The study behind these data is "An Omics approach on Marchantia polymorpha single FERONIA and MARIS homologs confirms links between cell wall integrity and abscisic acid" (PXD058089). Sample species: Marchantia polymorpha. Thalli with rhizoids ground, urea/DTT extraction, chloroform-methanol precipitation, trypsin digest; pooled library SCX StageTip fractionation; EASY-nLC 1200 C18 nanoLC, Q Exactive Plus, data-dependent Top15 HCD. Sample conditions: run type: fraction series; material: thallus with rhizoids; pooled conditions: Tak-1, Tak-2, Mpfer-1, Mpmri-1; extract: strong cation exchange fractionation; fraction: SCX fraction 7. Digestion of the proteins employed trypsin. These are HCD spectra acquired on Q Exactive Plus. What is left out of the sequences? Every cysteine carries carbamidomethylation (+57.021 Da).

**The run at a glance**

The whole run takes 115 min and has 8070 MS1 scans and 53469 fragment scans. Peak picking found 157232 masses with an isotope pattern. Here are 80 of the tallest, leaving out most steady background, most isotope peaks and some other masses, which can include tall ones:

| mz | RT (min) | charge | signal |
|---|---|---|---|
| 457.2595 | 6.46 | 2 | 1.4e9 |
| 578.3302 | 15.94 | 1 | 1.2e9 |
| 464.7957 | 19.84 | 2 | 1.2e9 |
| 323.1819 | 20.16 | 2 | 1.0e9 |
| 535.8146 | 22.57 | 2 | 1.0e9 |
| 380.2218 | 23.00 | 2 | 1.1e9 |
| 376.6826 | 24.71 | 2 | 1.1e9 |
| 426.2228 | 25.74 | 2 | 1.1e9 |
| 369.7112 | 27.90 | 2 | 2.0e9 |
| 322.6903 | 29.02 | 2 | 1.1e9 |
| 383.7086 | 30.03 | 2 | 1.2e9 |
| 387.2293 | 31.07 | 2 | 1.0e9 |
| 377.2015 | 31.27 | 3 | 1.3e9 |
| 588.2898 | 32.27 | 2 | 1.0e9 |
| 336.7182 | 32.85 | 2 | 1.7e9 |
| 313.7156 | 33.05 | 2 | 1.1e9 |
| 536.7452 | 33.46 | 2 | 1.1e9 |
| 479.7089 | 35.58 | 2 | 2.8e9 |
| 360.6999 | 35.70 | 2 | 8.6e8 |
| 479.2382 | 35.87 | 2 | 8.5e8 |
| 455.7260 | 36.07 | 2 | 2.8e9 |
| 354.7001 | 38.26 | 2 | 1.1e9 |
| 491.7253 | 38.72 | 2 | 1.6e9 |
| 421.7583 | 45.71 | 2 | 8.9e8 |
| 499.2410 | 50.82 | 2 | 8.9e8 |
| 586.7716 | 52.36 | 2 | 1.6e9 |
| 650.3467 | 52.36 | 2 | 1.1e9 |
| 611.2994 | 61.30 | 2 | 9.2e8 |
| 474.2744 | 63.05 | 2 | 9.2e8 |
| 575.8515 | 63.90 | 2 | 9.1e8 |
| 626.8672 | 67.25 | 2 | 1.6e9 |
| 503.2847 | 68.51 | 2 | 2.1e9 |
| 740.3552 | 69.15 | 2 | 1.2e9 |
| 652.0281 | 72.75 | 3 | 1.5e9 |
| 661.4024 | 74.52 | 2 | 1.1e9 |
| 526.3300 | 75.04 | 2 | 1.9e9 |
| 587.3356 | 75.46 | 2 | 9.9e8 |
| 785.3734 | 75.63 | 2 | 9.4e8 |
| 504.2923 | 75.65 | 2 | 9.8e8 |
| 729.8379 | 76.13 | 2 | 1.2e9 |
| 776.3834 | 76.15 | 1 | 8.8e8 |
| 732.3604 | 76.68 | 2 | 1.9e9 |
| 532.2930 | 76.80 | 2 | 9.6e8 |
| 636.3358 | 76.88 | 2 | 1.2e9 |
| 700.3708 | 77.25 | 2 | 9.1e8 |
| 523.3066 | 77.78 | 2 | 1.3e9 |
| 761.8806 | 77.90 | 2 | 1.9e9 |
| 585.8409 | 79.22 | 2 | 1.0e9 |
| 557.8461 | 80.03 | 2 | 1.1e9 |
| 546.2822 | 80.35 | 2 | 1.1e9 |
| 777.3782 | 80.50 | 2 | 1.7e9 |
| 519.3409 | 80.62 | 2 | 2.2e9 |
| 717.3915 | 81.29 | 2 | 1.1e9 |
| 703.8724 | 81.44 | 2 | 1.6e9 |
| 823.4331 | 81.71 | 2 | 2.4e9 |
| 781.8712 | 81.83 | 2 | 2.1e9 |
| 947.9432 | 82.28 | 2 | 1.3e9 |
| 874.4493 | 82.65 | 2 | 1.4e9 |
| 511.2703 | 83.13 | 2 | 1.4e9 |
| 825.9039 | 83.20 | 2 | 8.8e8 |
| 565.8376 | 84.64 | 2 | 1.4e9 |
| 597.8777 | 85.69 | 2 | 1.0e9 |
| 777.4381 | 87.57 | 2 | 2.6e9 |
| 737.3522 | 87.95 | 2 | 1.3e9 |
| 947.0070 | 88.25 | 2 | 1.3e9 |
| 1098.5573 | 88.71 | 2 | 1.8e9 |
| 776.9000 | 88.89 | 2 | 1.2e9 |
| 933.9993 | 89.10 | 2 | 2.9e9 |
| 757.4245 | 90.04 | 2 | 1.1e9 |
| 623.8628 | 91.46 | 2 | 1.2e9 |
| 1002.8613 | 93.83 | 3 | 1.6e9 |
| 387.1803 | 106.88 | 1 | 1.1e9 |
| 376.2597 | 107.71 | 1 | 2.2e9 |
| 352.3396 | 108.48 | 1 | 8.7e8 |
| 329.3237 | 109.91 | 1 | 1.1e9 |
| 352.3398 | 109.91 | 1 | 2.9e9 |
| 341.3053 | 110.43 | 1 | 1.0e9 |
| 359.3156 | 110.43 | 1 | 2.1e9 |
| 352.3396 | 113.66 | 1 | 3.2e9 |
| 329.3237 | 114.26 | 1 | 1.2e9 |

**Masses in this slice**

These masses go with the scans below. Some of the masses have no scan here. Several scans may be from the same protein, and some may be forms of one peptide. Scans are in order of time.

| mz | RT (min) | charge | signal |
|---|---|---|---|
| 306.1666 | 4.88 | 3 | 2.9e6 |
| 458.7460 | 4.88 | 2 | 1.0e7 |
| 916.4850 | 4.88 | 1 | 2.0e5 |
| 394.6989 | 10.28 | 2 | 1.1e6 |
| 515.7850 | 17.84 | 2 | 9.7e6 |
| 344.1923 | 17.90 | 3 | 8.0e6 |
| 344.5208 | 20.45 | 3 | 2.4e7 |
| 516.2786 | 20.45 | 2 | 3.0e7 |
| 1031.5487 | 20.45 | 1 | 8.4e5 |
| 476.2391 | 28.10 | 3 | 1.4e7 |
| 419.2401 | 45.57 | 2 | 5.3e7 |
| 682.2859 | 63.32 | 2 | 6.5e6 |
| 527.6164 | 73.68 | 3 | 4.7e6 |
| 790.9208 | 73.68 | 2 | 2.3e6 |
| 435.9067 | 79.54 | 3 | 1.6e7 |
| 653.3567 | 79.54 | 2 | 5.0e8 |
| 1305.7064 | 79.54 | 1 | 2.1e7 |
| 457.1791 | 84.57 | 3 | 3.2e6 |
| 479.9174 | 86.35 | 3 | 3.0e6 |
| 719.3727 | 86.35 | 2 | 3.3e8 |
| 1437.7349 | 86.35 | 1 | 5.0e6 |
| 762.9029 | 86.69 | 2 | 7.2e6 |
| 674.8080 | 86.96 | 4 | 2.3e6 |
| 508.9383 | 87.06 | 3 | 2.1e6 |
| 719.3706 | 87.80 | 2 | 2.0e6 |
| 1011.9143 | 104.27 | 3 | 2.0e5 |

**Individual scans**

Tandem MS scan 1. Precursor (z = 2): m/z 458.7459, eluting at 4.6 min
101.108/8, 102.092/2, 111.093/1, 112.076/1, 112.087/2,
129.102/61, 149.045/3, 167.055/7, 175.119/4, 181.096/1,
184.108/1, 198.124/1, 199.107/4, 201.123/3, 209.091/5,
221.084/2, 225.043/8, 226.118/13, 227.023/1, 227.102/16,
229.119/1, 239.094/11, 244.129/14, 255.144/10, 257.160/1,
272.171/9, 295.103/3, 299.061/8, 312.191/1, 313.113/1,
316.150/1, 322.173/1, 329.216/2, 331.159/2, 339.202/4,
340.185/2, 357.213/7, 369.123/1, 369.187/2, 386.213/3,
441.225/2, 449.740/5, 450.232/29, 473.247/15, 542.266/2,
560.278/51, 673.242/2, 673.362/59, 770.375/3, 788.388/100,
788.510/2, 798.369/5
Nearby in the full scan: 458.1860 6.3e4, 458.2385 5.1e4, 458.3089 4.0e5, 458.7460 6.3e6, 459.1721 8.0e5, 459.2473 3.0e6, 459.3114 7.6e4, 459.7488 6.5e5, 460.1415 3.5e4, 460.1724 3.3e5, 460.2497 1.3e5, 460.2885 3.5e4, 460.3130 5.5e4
Call: KDISSNPR 99%
Ion assignments:
a1: 101.108
immonium R-NH3: 112.087
y1: 175.119
internal IS: 201.123
b2-H2O: 226.118
b2-NH3: 227.102
internal DI: 229.119
b2: 244.129
y2-NH3: 255.144
y2: 272.171
internal DIS: 316.150
a3: 329.216
b3-H2O: 339.202
b3-NH3: 340.185
b3: 357.213
y3-NH3: 369.187
y3: 386.213
prec-H2O 2+: 449.740
prec-NH3 2+: 450.232
y4: 473.247
y5-H2O: 542.266
y5: 560.278
y6: 673.362
y7-H2O: 770.375
y7: 788.388

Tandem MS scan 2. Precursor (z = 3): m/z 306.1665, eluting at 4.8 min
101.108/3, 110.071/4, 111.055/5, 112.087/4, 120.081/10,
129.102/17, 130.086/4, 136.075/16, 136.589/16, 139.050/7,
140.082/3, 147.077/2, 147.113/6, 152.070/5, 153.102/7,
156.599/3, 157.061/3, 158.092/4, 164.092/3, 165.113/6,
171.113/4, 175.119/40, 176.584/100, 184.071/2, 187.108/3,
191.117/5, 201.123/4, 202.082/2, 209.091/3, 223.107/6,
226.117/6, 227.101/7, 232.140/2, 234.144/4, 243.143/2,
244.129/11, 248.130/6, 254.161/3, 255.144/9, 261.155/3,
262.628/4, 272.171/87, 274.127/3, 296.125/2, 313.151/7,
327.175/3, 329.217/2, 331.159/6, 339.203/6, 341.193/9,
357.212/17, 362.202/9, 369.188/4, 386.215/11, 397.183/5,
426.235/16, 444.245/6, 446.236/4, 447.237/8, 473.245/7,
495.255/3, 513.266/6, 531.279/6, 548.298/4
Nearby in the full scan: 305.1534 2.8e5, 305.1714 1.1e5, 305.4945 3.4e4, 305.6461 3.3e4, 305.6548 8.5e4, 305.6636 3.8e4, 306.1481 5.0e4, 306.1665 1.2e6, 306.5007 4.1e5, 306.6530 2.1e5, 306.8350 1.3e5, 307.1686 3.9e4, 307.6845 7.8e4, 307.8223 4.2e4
Same neutral mass as scan 1, in a different charge state and at about the same time. The peaks in common include that scan's b2, b3, y1, y2, y3 and y4.
Call: KDISSNPR 99%
Ion assignments:
a1: 101.108
immonium R-NH3: 112.087
y2 2+: 136.589
y1-NH3: 158.092
y1: 175.119
internal SN-H2O: 184.071
internal IS: 201.123
internal SN: 202.082
b2-H2O: 226.117
b2-NH3: 227.101
b2: 244.129
y2-H2O: 254.161
y2-NH3: 255.144
y2: 272.171
a3: 329.217
b3-H2O: 339.203
b3: 357.212
y3-NH3: 369.188
y3: 386.215
b4-H2O: 426.235
b4: 444.245
y4: 473.245
b5-H2O: 513.266
b5: 531.279

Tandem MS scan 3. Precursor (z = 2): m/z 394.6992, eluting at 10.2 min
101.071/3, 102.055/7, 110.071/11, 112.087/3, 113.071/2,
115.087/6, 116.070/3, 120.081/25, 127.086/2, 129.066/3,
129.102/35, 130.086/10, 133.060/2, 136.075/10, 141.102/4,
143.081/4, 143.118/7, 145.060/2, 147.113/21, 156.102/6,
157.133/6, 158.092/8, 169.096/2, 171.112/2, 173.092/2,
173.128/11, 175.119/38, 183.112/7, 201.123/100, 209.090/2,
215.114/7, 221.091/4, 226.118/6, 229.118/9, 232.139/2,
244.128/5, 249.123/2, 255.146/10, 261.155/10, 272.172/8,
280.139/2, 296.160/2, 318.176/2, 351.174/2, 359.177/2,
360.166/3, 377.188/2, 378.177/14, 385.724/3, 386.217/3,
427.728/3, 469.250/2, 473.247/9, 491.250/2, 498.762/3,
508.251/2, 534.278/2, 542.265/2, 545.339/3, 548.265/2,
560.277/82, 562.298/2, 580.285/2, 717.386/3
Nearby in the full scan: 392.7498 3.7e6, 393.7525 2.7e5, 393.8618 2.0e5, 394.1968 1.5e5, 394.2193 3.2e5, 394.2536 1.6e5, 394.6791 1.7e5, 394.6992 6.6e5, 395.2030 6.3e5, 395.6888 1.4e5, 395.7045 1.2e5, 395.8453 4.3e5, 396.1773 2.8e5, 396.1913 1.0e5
Compared with scan 1, the neutral mass is about 128.09 Da lighter. Shared peaks include scan 1's y1, y2, y3, y4 and y5. Moved by the same mass: scan 1's b3 to 229.118 (b2 here).
Call: DISSNPR 98%
Ion assignments:
immonium R-NH3: 112.087
y1-NH3: 158.092
y1: 175.119
a2: 201.123
b2: 229.118
y2-NH3: 255.146
y2: 272.172
y3: 386.217
y4: 473.247
y5-H2O: 542.265
y5: 560.277

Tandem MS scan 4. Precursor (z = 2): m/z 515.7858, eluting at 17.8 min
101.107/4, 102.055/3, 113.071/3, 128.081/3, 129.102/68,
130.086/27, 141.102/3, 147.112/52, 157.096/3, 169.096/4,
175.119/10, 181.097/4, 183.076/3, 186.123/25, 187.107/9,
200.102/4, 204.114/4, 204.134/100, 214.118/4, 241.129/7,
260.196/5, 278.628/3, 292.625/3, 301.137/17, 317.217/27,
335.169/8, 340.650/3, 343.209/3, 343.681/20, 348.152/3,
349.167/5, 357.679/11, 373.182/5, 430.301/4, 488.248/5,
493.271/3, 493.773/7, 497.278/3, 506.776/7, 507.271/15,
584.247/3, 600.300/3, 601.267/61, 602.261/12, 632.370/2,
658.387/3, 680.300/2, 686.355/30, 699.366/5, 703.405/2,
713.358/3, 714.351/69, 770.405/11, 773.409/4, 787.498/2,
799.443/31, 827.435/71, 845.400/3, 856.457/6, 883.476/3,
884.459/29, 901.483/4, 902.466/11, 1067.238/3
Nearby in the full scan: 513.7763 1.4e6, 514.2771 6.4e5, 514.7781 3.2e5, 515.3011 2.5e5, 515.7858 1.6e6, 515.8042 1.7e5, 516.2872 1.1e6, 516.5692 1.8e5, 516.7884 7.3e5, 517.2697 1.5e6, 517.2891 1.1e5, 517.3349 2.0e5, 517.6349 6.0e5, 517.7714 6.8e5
Call: TRDNNLLGK 99%
Ion assignments:
immonium K: 101.107
y1-H2O: 129.102
y1-NH3: 130.086
y1: 147.112
y2-H2O: 186.123
y2-NH3: 187.107
y2: 204.134
b2-NH3: 241.129
b5-NH3 2+: 292.625
b5 2+: 301.137
y3: 317.217
b6-NH3 2+: 349.167
b6 2+: 357.679
b3: 373.182
y4: 430.301
prec-H2O 2+: 506.776
prec-NH3 2+: 507.271
b5: 601.267
y6: 658.387
a6: 686.355
b6: 714.351
y7: 773.409
a7: 799.443
b7: 827.435
a8: 856.457
b8: 884.459

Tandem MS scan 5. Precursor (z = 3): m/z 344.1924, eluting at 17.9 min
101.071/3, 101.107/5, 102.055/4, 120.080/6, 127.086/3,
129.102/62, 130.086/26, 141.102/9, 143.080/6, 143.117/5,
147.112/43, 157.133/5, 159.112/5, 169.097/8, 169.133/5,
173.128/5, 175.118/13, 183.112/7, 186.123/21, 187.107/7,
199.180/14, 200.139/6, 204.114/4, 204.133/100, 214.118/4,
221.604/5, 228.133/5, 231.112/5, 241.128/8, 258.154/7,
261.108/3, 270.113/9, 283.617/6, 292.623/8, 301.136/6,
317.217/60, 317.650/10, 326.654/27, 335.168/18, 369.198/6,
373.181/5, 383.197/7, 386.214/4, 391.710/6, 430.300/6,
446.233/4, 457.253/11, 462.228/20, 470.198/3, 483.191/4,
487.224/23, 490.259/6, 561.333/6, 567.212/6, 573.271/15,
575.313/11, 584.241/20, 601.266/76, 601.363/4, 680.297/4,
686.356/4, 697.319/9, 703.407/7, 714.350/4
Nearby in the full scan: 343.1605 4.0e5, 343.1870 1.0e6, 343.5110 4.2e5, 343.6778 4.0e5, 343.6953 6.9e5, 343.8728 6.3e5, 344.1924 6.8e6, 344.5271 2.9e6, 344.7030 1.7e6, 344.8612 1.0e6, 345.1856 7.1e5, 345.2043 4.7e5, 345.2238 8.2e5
The same neutral mass as scan 4, at another charge and at about the same time. Shared peaks include that scan's b3, b5, b5 2+, b6, y1, y2, y3 and y4.
Call: TRDNNLLGK 99%
Ion assignments:
immonium K: 101.107
y1-H2O: 129.102
y1-NH3: 130.086
y1: 147.112
y3 2+: 159.112
y2-H2O: 186.123
y2-NH3: 187.107
internal NL-CO: 200.139
y2: 204.133
internal NL: 228.133
b2-NH3: 241.128
b2: 258.154
b5-NH3 2+: 292.623
b5 2+: 301.136
y3: 317.217
b3: 373.181
y4: 430.300
b4-NH3: 470.198
b4: 487.224
a5: 573.271
b5-NH3: 584.241
b5: 601.266
a6: 686.356
b6-NH3: 697.319
b6: 714.350

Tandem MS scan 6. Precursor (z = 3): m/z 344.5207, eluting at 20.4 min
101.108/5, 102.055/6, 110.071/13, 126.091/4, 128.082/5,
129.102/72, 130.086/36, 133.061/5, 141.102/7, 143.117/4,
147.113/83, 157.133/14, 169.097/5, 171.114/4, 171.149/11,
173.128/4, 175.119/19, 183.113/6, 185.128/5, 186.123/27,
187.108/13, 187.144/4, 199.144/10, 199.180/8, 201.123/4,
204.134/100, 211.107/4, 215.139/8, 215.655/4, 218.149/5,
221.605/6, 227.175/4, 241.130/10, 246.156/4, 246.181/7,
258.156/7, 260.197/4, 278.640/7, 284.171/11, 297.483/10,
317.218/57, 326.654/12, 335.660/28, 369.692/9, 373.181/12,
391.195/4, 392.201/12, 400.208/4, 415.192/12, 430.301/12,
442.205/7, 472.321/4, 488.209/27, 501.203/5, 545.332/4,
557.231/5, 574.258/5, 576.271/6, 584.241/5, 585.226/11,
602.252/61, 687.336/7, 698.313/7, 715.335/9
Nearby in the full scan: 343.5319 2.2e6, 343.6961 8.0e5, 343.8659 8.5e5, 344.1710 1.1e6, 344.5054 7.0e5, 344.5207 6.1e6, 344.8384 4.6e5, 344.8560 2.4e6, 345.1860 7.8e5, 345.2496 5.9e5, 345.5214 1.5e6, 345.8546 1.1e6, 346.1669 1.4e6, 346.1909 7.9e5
Relative to scan 4, the neutral mass is about 0.98 Da heavier. Recurring here: scan 4's b3, y1, y2, y3 and y4. Moved by the same mass: scan 4's b5 to 602.252, b6 to 715.335.
Call: TRDN(+0.98)NLLGK 95%; TRDNN(+0.98)LLGK 5%
The doubt is over which residue is modified.
Ion assignments for the leading candidate:
immonium K: 101.108
y1-H2O: 129.102
y1-NH3: 130.086
internal LG-CO: 143.117
y1: 147.113
internal LG: 171.114
y2-H2O: 186.123
y2-NH3: 187.108
internal LL-CO: 199.180
y2: 204.134
y4 2+: 215.655
internal LL: 227.175
b2-NH3: 241.130
b2: 258.156
y3: 317.218
b3: 373.181
y4: 430.301
b4: 488.209
internal RDN(+0.98)N: 501.203
a5: 574.258
b5-H2O: 584.241
b5-NH3: 585.226
b5: 602.252
a6: 687.336
b6-NH3: 698.313
b6: 715.335

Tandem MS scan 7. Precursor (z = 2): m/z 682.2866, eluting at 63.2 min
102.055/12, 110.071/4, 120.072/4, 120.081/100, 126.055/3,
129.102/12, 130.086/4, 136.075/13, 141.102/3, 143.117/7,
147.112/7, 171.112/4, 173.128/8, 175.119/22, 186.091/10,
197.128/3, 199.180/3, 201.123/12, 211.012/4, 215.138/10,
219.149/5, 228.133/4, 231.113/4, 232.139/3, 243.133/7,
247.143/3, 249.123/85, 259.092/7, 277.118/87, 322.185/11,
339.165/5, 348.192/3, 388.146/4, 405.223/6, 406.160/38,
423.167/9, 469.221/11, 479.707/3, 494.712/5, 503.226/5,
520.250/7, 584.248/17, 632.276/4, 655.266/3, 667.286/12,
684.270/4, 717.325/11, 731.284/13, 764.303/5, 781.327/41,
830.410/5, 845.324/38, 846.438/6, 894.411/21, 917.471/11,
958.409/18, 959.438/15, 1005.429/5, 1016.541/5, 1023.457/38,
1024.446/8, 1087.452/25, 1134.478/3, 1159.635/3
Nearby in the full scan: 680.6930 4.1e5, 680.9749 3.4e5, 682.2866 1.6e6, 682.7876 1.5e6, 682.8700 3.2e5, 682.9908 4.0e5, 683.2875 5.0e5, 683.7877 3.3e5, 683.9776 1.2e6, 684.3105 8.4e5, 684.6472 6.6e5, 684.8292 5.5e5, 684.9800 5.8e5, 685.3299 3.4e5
Call: FEELNM(+15.99)DM(+15.99)FR 99%
Ion assignments:
immonium E: 102.055
immonium F: 120.081
y1: 175.119
internal EL-CO: 215.138
internal LN: 228.133
internal EL: 243.133
a2: 249.123
internal EE: 259.092
b2: 277.118
y2: 322.185
b3-H2O: 388.146
y3-CH4SO: 405.223
b3: 406.160
y6 2+: 423.167
y3: 469.221
y7 2+: 479.707
y4-CH4SO: 520.250
y4: 584.248
y5-CH4SO: 667.286
y5: 731.284
y6-CH4SO: 781.327
y6: 845.324
y7-CH4SO: 894.411
y7: 958.409
y8-CH4SO: 1023.457
y8: 1087.452

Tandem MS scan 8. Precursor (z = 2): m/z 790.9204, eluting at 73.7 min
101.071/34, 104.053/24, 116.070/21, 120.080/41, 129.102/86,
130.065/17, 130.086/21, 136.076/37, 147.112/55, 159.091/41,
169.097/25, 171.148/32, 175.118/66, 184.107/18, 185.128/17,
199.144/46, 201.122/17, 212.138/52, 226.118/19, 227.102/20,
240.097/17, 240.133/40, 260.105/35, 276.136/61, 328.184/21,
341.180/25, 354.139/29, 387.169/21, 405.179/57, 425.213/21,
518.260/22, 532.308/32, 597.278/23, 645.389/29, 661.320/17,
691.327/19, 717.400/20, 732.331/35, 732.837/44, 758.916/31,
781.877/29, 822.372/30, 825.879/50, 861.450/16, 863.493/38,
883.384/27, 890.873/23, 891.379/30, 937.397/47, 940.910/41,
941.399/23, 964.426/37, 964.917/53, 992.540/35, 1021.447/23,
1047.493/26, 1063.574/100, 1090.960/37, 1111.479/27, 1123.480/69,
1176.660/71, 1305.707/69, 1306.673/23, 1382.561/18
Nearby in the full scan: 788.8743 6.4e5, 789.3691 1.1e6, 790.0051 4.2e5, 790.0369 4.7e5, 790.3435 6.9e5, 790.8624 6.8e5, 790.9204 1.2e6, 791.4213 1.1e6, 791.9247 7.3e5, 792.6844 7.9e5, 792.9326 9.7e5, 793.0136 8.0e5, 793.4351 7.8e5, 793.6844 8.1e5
Call: M(+15.99)KEIAEAFLGNTIK 99%
Ion assignments:
immonium M: 104.053
immonium F: 120.080
y1-H2O: 129.102
y1-NH3: 130.086
y1: 147.112
b2-CH4SO: 212.138
b2: 276.136
b3-CH4SO: 341.180
b3-H2O: 387.169
b3: 405.179
b4: 518.260
y5: 532.308
y6: 645.389
b12 2+: 661.320
y13 2+: 717.400
prec-CH4SO 2+: 758.916
y8: 863.493
y9: 992.540
y10: 1063.574
y11: 1176.660
y12: 1305.707

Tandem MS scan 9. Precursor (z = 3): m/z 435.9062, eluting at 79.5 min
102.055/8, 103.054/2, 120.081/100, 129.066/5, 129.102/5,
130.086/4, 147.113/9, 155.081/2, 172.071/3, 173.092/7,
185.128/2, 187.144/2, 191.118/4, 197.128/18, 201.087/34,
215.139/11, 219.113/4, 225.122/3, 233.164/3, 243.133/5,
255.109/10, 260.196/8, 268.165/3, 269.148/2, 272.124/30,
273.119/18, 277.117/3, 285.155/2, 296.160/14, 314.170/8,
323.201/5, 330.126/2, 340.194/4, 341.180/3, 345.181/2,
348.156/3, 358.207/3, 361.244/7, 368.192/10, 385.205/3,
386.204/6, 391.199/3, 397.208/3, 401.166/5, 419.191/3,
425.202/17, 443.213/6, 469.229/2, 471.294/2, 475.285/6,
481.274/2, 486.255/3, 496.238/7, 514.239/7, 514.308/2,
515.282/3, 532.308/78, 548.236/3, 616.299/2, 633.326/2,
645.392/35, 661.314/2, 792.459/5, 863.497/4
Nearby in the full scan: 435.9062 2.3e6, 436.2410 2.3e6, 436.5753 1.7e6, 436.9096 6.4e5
Compared with scan 8, this peptide measures about 275.13 Da lighter. The peaks in common include that scan's y1, y5, y6 and y8. Moved by the same mass: that scan's b4 to 243.133 (b2 here).
Call: EIAEAFLGNTIK 99%
Ion assignments:
a1: 102.055
immonium F: 120.081
y1-H2O: 129.102
y1-NH3: 130.086
y1: 147.113
internal GN: 172.071
internal AE-CO: 173.092
internal IA: 185.128
internal AF-CO: 191.118
internal AE: 201.087
a2: 215.139
internal AF: 219.113
b2-H2O: 225.122
b2: 243.133
internal GNT-H2O: 255.109
y2: 260.196
internal AEA: 272.124
internal GNT: 273.119
internal LGN: 285.155
b3-H2O: 296.160
b3: 314.170
y6 2+: 323.201
internal EAF: 348.156
y3: 361.244
internal IAEA: 385.205
internal LGNT: 386.204
internal AEAF: 419.191
b4-H2O: 425.202
b4: 443.213
y4: 475.285
b5-H2O: 496.238
y5-NH3: 515.282
y5: 532.308
a6: 633.326
y6: 645.392
b6: 661.314
y7: 792.459
y8: 863.497

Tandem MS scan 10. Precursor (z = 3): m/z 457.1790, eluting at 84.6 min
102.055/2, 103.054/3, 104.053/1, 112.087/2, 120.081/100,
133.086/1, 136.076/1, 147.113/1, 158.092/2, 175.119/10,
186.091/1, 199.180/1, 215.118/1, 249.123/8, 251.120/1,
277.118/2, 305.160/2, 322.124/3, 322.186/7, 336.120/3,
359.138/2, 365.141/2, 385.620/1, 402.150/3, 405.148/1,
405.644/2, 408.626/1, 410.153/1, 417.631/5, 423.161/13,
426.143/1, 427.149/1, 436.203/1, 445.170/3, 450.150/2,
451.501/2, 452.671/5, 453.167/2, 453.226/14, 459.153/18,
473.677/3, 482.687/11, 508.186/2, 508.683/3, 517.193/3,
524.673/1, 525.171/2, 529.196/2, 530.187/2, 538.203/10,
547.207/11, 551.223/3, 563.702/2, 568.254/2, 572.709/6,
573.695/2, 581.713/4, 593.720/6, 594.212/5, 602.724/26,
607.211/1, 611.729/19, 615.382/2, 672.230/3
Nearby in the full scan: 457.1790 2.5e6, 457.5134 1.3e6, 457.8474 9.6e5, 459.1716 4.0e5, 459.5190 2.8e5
Relative to scan 7, the neutral mass is about 5.96 Da heavier. Shared peaks include that scan's b2, y1 and y2. Shifted by that mass, divided by the ion's charge: scan 7's y6 2+ to 426.143, y7 2+ to 482.687.
Call: FEELNMDMFR with a calcium ion in place of two protons (+37.947 Da) (unlocalised) 90%
Ion assignments:
immonium E: 102.055
immonium M: 104.053
immonium R-NH3: 112.087
immonium F: 120.081
y1-NH3: 158.092
y1: 175.119
a2: 249.123
b2: 277.118
y2-NH3: 305.160
y2: 322.186
y8 3+: 365.141
y6-NH3 2+: 417.631
y6 2+: 426.143
y3-NH3: 436.203
prec-NH3 3+: 451.501
y3: 453.226
y7-H2O 2+: 473.677
y7 2+: 482.687
y8-H2O 2+: 538.203
y8 2+: 547.207
y9-H2O 2+: 602.724
y9 2+: 611.729

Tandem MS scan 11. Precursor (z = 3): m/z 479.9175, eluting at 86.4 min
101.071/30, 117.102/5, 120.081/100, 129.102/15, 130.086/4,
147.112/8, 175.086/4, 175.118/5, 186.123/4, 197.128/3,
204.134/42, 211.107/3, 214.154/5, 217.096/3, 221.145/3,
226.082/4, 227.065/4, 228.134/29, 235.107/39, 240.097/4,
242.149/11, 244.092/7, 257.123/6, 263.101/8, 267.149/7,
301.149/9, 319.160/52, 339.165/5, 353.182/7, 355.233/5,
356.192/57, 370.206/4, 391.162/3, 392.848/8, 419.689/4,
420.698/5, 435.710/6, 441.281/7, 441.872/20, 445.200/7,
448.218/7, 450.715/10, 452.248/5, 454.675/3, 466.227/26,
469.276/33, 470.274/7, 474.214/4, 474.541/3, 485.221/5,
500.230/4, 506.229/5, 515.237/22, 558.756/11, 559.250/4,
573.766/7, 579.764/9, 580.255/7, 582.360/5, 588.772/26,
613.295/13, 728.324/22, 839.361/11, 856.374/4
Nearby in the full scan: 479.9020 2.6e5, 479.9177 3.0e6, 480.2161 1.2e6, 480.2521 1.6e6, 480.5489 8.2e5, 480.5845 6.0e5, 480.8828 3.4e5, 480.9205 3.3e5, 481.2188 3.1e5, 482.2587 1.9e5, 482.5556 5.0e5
Call: VQQLLQDFFN(+0.98)GK 99%
Ion assignments:
immonium Q: 101.071
immonium F: 120.081
y1-H2O: 129.102
y1-NH3: 130.086
y1: 147.112
y2-H2O: 186.123
y2: 204.134
b2-NH3: 211.107
internal QL-CO: 214.154
b2: 228.134
internal DF-CO: 235.107
internal QL: 242.149
internal QD: 244.092
internal QQ: 257.123
internal DF: 263.101
y3-H2O: 301.149
y3: 319.160
b3-NH3: 339.165
internal QLL: 355.233
b3: 356.192
internal QQL: 370.206
internal QDF: 391.162
y7-H2O 2+: 419.689
a4: 441.281
y4-H2O: 448.218
b4-NH3: 452.248
y4: 466.227
b4: 469.276
b5: 582.360
y5: 613.295
y6: 728.324
y7-NH3: 839.361
y7: 856.374

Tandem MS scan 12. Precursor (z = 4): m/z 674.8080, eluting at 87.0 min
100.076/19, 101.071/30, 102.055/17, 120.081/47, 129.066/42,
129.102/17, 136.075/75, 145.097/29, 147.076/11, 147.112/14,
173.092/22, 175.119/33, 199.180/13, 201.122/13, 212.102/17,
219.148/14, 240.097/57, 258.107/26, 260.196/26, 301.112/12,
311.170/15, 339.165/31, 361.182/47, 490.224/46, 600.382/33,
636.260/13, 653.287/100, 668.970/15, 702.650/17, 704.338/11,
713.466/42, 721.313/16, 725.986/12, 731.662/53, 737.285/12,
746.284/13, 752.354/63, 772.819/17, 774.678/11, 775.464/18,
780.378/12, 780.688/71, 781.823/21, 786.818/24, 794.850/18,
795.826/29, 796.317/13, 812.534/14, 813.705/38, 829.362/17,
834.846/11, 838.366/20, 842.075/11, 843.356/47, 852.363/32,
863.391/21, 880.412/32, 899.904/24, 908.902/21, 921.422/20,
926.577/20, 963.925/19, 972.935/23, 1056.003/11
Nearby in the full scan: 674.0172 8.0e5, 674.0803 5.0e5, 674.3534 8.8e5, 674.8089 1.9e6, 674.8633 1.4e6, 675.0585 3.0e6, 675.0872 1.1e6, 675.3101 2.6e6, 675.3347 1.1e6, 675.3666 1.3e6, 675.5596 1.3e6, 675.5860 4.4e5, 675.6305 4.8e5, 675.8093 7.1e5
Call: EQVFSTYSDNQPGVLIQVYEGER with a calcium ion in place of two protons (+37.947 Da) (unlocalised) 40%
Ion assignments:
immonium Q: 101.071
a1: 102.055
immonium F: 120.081
immonium Y: 136.075
y1: 175.119
b2-H2O: 240.097
b2: 258.107
b3-H2O: 339.165
y3: 361.182
y4: 490.224
y5-NH3: 636.260
y5: 653.287
y6: 752.354
b7-NH3: 838.366
y7-NH3: 863.391
y7: 880.412
y16 2+: 921.422

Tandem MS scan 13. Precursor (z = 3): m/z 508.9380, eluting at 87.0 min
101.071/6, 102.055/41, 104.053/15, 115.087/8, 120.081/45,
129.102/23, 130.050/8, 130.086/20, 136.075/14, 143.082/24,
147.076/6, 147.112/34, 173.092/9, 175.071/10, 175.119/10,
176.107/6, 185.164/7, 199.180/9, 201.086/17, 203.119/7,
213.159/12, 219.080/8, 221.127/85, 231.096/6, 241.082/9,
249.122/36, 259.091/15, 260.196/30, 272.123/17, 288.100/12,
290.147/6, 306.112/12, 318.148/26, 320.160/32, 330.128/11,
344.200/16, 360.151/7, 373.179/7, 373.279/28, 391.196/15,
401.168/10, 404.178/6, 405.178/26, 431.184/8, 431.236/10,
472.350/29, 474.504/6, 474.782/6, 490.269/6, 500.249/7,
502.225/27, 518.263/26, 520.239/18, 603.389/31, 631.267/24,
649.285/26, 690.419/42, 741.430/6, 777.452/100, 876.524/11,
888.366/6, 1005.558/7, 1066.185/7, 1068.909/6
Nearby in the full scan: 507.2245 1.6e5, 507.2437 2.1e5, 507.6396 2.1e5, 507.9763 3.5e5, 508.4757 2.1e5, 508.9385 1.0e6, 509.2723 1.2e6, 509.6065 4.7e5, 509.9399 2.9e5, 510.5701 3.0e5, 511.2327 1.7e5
Call: TFAAEEVSSMVLIK 99%
Ion assignments:
immonium E: 102.055
immonium M: 104.053
internal AA-CO: 115.087
immonium F: 120.081
y1-H2O: 129.102
y1-NH3: 130.086
internal AA: 143.082
internal SS-CO: 147.076
y1: 147.112
internal AE-CO: 173.092
internal SS: 175.071
internal VL-CO: 185.164
internal AE: 201.086
internal VL: 213.159
internal SM: 219.080
a2: 221.127
internal EE-CO: 231.096
internal EE-H2O: 241.082
b2: 249.122
internal EE: 259.091
y2: 260.196
internal AAE: 272.123
internal SSM-H2O: 288.100
internal FAA: 290.147
internal SSM: 306.112
internal SMV: 318.148
b3: 320.160
internal AEE: 330.128
internal MVL: 344.200
y3: 373.279
b4: 391.196
internal AAEE: 401.168
internal VSSM: 405.178
y4: 472.350
b5-H2O: 502.225
b5: 520.239
y5: 603.389
b6-H2O: 631.267
b6: 649.285
y6: 690.419
y7: 777.452
y8: 876.524
y9: 1005.558

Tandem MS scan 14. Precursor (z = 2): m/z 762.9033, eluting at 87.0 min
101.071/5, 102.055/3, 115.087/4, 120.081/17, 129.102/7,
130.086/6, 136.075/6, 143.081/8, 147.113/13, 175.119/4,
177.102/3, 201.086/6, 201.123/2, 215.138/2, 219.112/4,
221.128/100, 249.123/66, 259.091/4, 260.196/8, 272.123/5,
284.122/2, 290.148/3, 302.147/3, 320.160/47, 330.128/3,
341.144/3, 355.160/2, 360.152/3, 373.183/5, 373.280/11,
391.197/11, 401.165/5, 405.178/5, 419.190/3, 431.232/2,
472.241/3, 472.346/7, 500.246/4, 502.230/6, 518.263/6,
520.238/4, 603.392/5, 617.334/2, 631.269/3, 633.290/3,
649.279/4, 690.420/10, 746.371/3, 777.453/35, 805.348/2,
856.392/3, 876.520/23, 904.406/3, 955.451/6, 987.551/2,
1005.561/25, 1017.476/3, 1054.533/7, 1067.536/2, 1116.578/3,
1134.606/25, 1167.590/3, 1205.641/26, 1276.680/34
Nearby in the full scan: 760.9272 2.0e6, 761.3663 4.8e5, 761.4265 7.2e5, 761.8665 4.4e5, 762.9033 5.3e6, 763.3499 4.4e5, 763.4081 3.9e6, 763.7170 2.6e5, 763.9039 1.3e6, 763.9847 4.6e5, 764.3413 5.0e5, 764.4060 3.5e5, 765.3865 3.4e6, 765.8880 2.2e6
The same neutral mass as scan 13, in a different charge state and at about the same time. The peaks in common include scan 13's y2, y3, y4, y5, y6, y7, y8 and y9.
Call: TFAAEEVSSMVLIK 99%
Ion assignments:
immonium E: 102.055
internal AA-CO: 115.087
immonium F: 120.081
y1-H2O: 129.102
y1-NH3: 130.086
internal AA: 143.081
y1: 147.113
internal AE: 201.086
internal FA: 219.112
a2: 221.128
b2: 249.123
internal EE: 259.091
y2: 260.196
internal AAE: 272.123
internal FAA: 290.148
b3-H2O: 302.147
b3: 320.160
internal AEE: 330.128
b4-H2O: 373.183
y3: 373.280
b4: 391.197
internal AAEE: 401.165
internal VSSM: 405.178
internal FAAE: 419.190
internal SMVL: 431.232
y4: 472.346
b5-H2O: 502.230
b5: 520.238
y5: 603.392
b6-H2O: 631.269
b6: 649.279
y6: 690.420
y7: 777.453
y8: 876.520
b9-H2O: 904.406
y9-H2O: 987.551
y9: 1005.561
y10: 1134.606
y11: 1205.641
y12: 1276.680

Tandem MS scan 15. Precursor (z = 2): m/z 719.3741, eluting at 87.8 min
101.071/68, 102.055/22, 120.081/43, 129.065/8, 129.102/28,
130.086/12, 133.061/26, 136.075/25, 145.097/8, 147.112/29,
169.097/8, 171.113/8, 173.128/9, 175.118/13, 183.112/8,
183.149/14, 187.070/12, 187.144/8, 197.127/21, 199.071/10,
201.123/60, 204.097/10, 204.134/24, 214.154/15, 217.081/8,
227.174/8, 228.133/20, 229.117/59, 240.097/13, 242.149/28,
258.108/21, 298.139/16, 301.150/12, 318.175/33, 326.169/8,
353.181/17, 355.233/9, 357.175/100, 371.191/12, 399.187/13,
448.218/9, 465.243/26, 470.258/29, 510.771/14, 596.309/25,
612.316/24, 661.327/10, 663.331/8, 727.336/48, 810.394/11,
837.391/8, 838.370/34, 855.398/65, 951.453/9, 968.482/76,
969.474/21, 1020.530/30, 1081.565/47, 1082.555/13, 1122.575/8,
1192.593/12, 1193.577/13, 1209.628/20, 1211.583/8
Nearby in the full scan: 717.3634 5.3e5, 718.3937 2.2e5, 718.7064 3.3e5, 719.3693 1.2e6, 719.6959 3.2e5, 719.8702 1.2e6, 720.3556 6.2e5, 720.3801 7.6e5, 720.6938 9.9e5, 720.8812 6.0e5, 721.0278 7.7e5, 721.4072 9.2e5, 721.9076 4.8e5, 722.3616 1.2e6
Call: VQ(+0.98)QLLQDFFNGK 98%
Ion assignments:
immonium Q: 101.071
immonium F: 120.081
y1-H2O: 129.102
y1-NH3: 130.086
y1: 147.112
a2: 201.123
y2: 204.134
internal QL-CO: 214.154
internal LL: 227.174
b2: 229.117
internal QL: 242.149
internal Q(+0.98)Q: 258.108
y3-NH3: 301.150
y3: 318.175
internal QLL: 355.233
b3: 357.175
internal Q(+0.98)QL: 371.191
y4-NH3: 448.218
y4: 465.243
b4: 470.258
y10-H2O 2+: 596.309
y5: 612.316
y11-NH3 2+: 661.327
y6: 727.336
y7-H2O: 837.391
y7-NH3: 838.370
y7: 855.398
y8-NH3: 951.453
y8: 968.482
y9: 1081.565
y10-NH3: 1192.593
y10: 1209.628

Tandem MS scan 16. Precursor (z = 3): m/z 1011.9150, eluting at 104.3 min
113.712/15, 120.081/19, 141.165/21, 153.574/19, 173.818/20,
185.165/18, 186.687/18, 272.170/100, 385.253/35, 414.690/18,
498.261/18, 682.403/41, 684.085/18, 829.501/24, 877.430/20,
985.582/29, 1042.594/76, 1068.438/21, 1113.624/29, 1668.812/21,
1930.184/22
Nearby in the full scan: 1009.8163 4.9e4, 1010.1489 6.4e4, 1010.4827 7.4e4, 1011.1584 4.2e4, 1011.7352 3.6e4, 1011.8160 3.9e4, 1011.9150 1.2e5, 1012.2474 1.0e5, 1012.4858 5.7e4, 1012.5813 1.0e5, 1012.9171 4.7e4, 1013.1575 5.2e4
Call: VQDLLLLDVTPLSLGLETAGGVMTVLIPR 90%
Ion assignments:
y2: 272.170
y3: 385.253
b6: 682.403
y7: 829.501
y9: 985.582
y10: 1042.594
y11: 1113.624

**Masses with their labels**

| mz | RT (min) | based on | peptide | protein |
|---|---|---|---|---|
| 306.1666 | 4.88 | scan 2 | KDISSNPR | Uncharacterized protein (A0A176VKF2) |
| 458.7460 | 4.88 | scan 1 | KDISSNPR | Uncharacterized protein (A0A176VKF2) |
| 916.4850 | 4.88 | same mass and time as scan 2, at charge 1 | KDISSNPR | Uncharacterized protein (A0A176VKF2) |
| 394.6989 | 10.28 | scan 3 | DISSNPR | Uncharacterized protein (A0A176VKF2) |
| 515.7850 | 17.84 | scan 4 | TRDNNLLGK | Uncharacterized protein (A0A176VKF2) |
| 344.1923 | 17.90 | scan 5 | TRDNNLLGK | Uncharacterized protein (A0A176VKF2) |
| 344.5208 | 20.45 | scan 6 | TRDN(+0.98)NLLGK (site uncertain) | Uncharacterized protein (A0A176VKF2) |
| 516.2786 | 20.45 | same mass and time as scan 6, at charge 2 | TRDN(+0.98)NLLGK (site uncertain) | Uncharacterized protein (A0A176VKF2) |
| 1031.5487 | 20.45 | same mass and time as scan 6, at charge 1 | TRDN(+0.98)NLLGK (site uncertain) | Uncharacterized protein (A0A176VKF2) |
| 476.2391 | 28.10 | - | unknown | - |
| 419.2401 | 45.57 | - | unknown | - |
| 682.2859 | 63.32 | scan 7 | FEELNM(+15.99)DM(+15.99)FR | Uncharacterized protein (A0A176VKF2) |
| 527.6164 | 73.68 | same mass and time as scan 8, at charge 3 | M(+15.99)KEIAEAFLGNTIK | Uncharacterized protein (A0A176VKF2) |
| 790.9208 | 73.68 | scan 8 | M(+15.99)KEIAEAFLGNTIK | Uncharacterized protein (A0A176VKF2) |
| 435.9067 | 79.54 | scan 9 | EIAEAFLGNTIK | Uncharacterized protein (A0A176VKF2) |
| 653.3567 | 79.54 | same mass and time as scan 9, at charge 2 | EIAEAFLGNTIK | Uncharacterized protein (A0A176VKF2) |
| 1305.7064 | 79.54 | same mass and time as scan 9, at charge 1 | EIAEAFLGNTIK | Uncharacterized protein (A0A176VKF2) |
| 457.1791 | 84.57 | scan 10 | FEELNMDMFR and a calcium ion in place of two protons (+37.947 Da), position not fixed by the fragments | Uncharacterized protein (A0A176VKF2) |
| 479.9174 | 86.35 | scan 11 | VQQLLQDFFN(+0.98)GK | Uncharacterized protein (A0A176VKF2) |
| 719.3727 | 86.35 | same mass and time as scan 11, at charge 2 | VQQLLQDFFN(+0.98)GK | Uncharacterized protein (A0A176VKF2) |
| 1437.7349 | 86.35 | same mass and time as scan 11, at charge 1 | VQQLLQDFFN(+0.98)GK | Uncharacterized protein (A0A176VKF2) |
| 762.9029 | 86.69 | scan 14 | TFAAEEVSSMVLIK | Uncharacterized protein (A0A176VKF2) |
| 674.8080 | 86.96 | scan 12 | EQVFSTYSDNQPGVLIQVYEGER + a calcium ion in place of two protons (+37.947 Da) (site open) (only a guess) | Uncharacterized protein (A0A176VKF2), if the peptide is right |
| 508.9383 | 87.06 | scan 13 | TFAAEEVSSMVLIK | Uncharacterized protein (A0A176VKF2) |
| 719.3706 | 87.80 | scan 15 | VQ(+0.98)QLLQDFFNGK | Uncharacterized protein (A0A176VKF2) |
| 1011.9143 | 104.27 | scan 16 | VQDLLLLDVTPLSLGLETAGGVMTVLIPR | Uncharacterized protein (A0A176VKF2) |

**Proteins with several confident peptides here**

- Scans 1, 2, 3, 4, 5, 6, 7, 8, 9, 10, 11, 13, 14, 15 and 16: 9 peptides of Uncharacterized protein (AXG93_3506s1130, A0A176VKF2). These scans cover residues 117-144, 257-264, 308-317, 352-363, 394-422 and 456-464 of its 650 residues. Scan 12 may belong here too.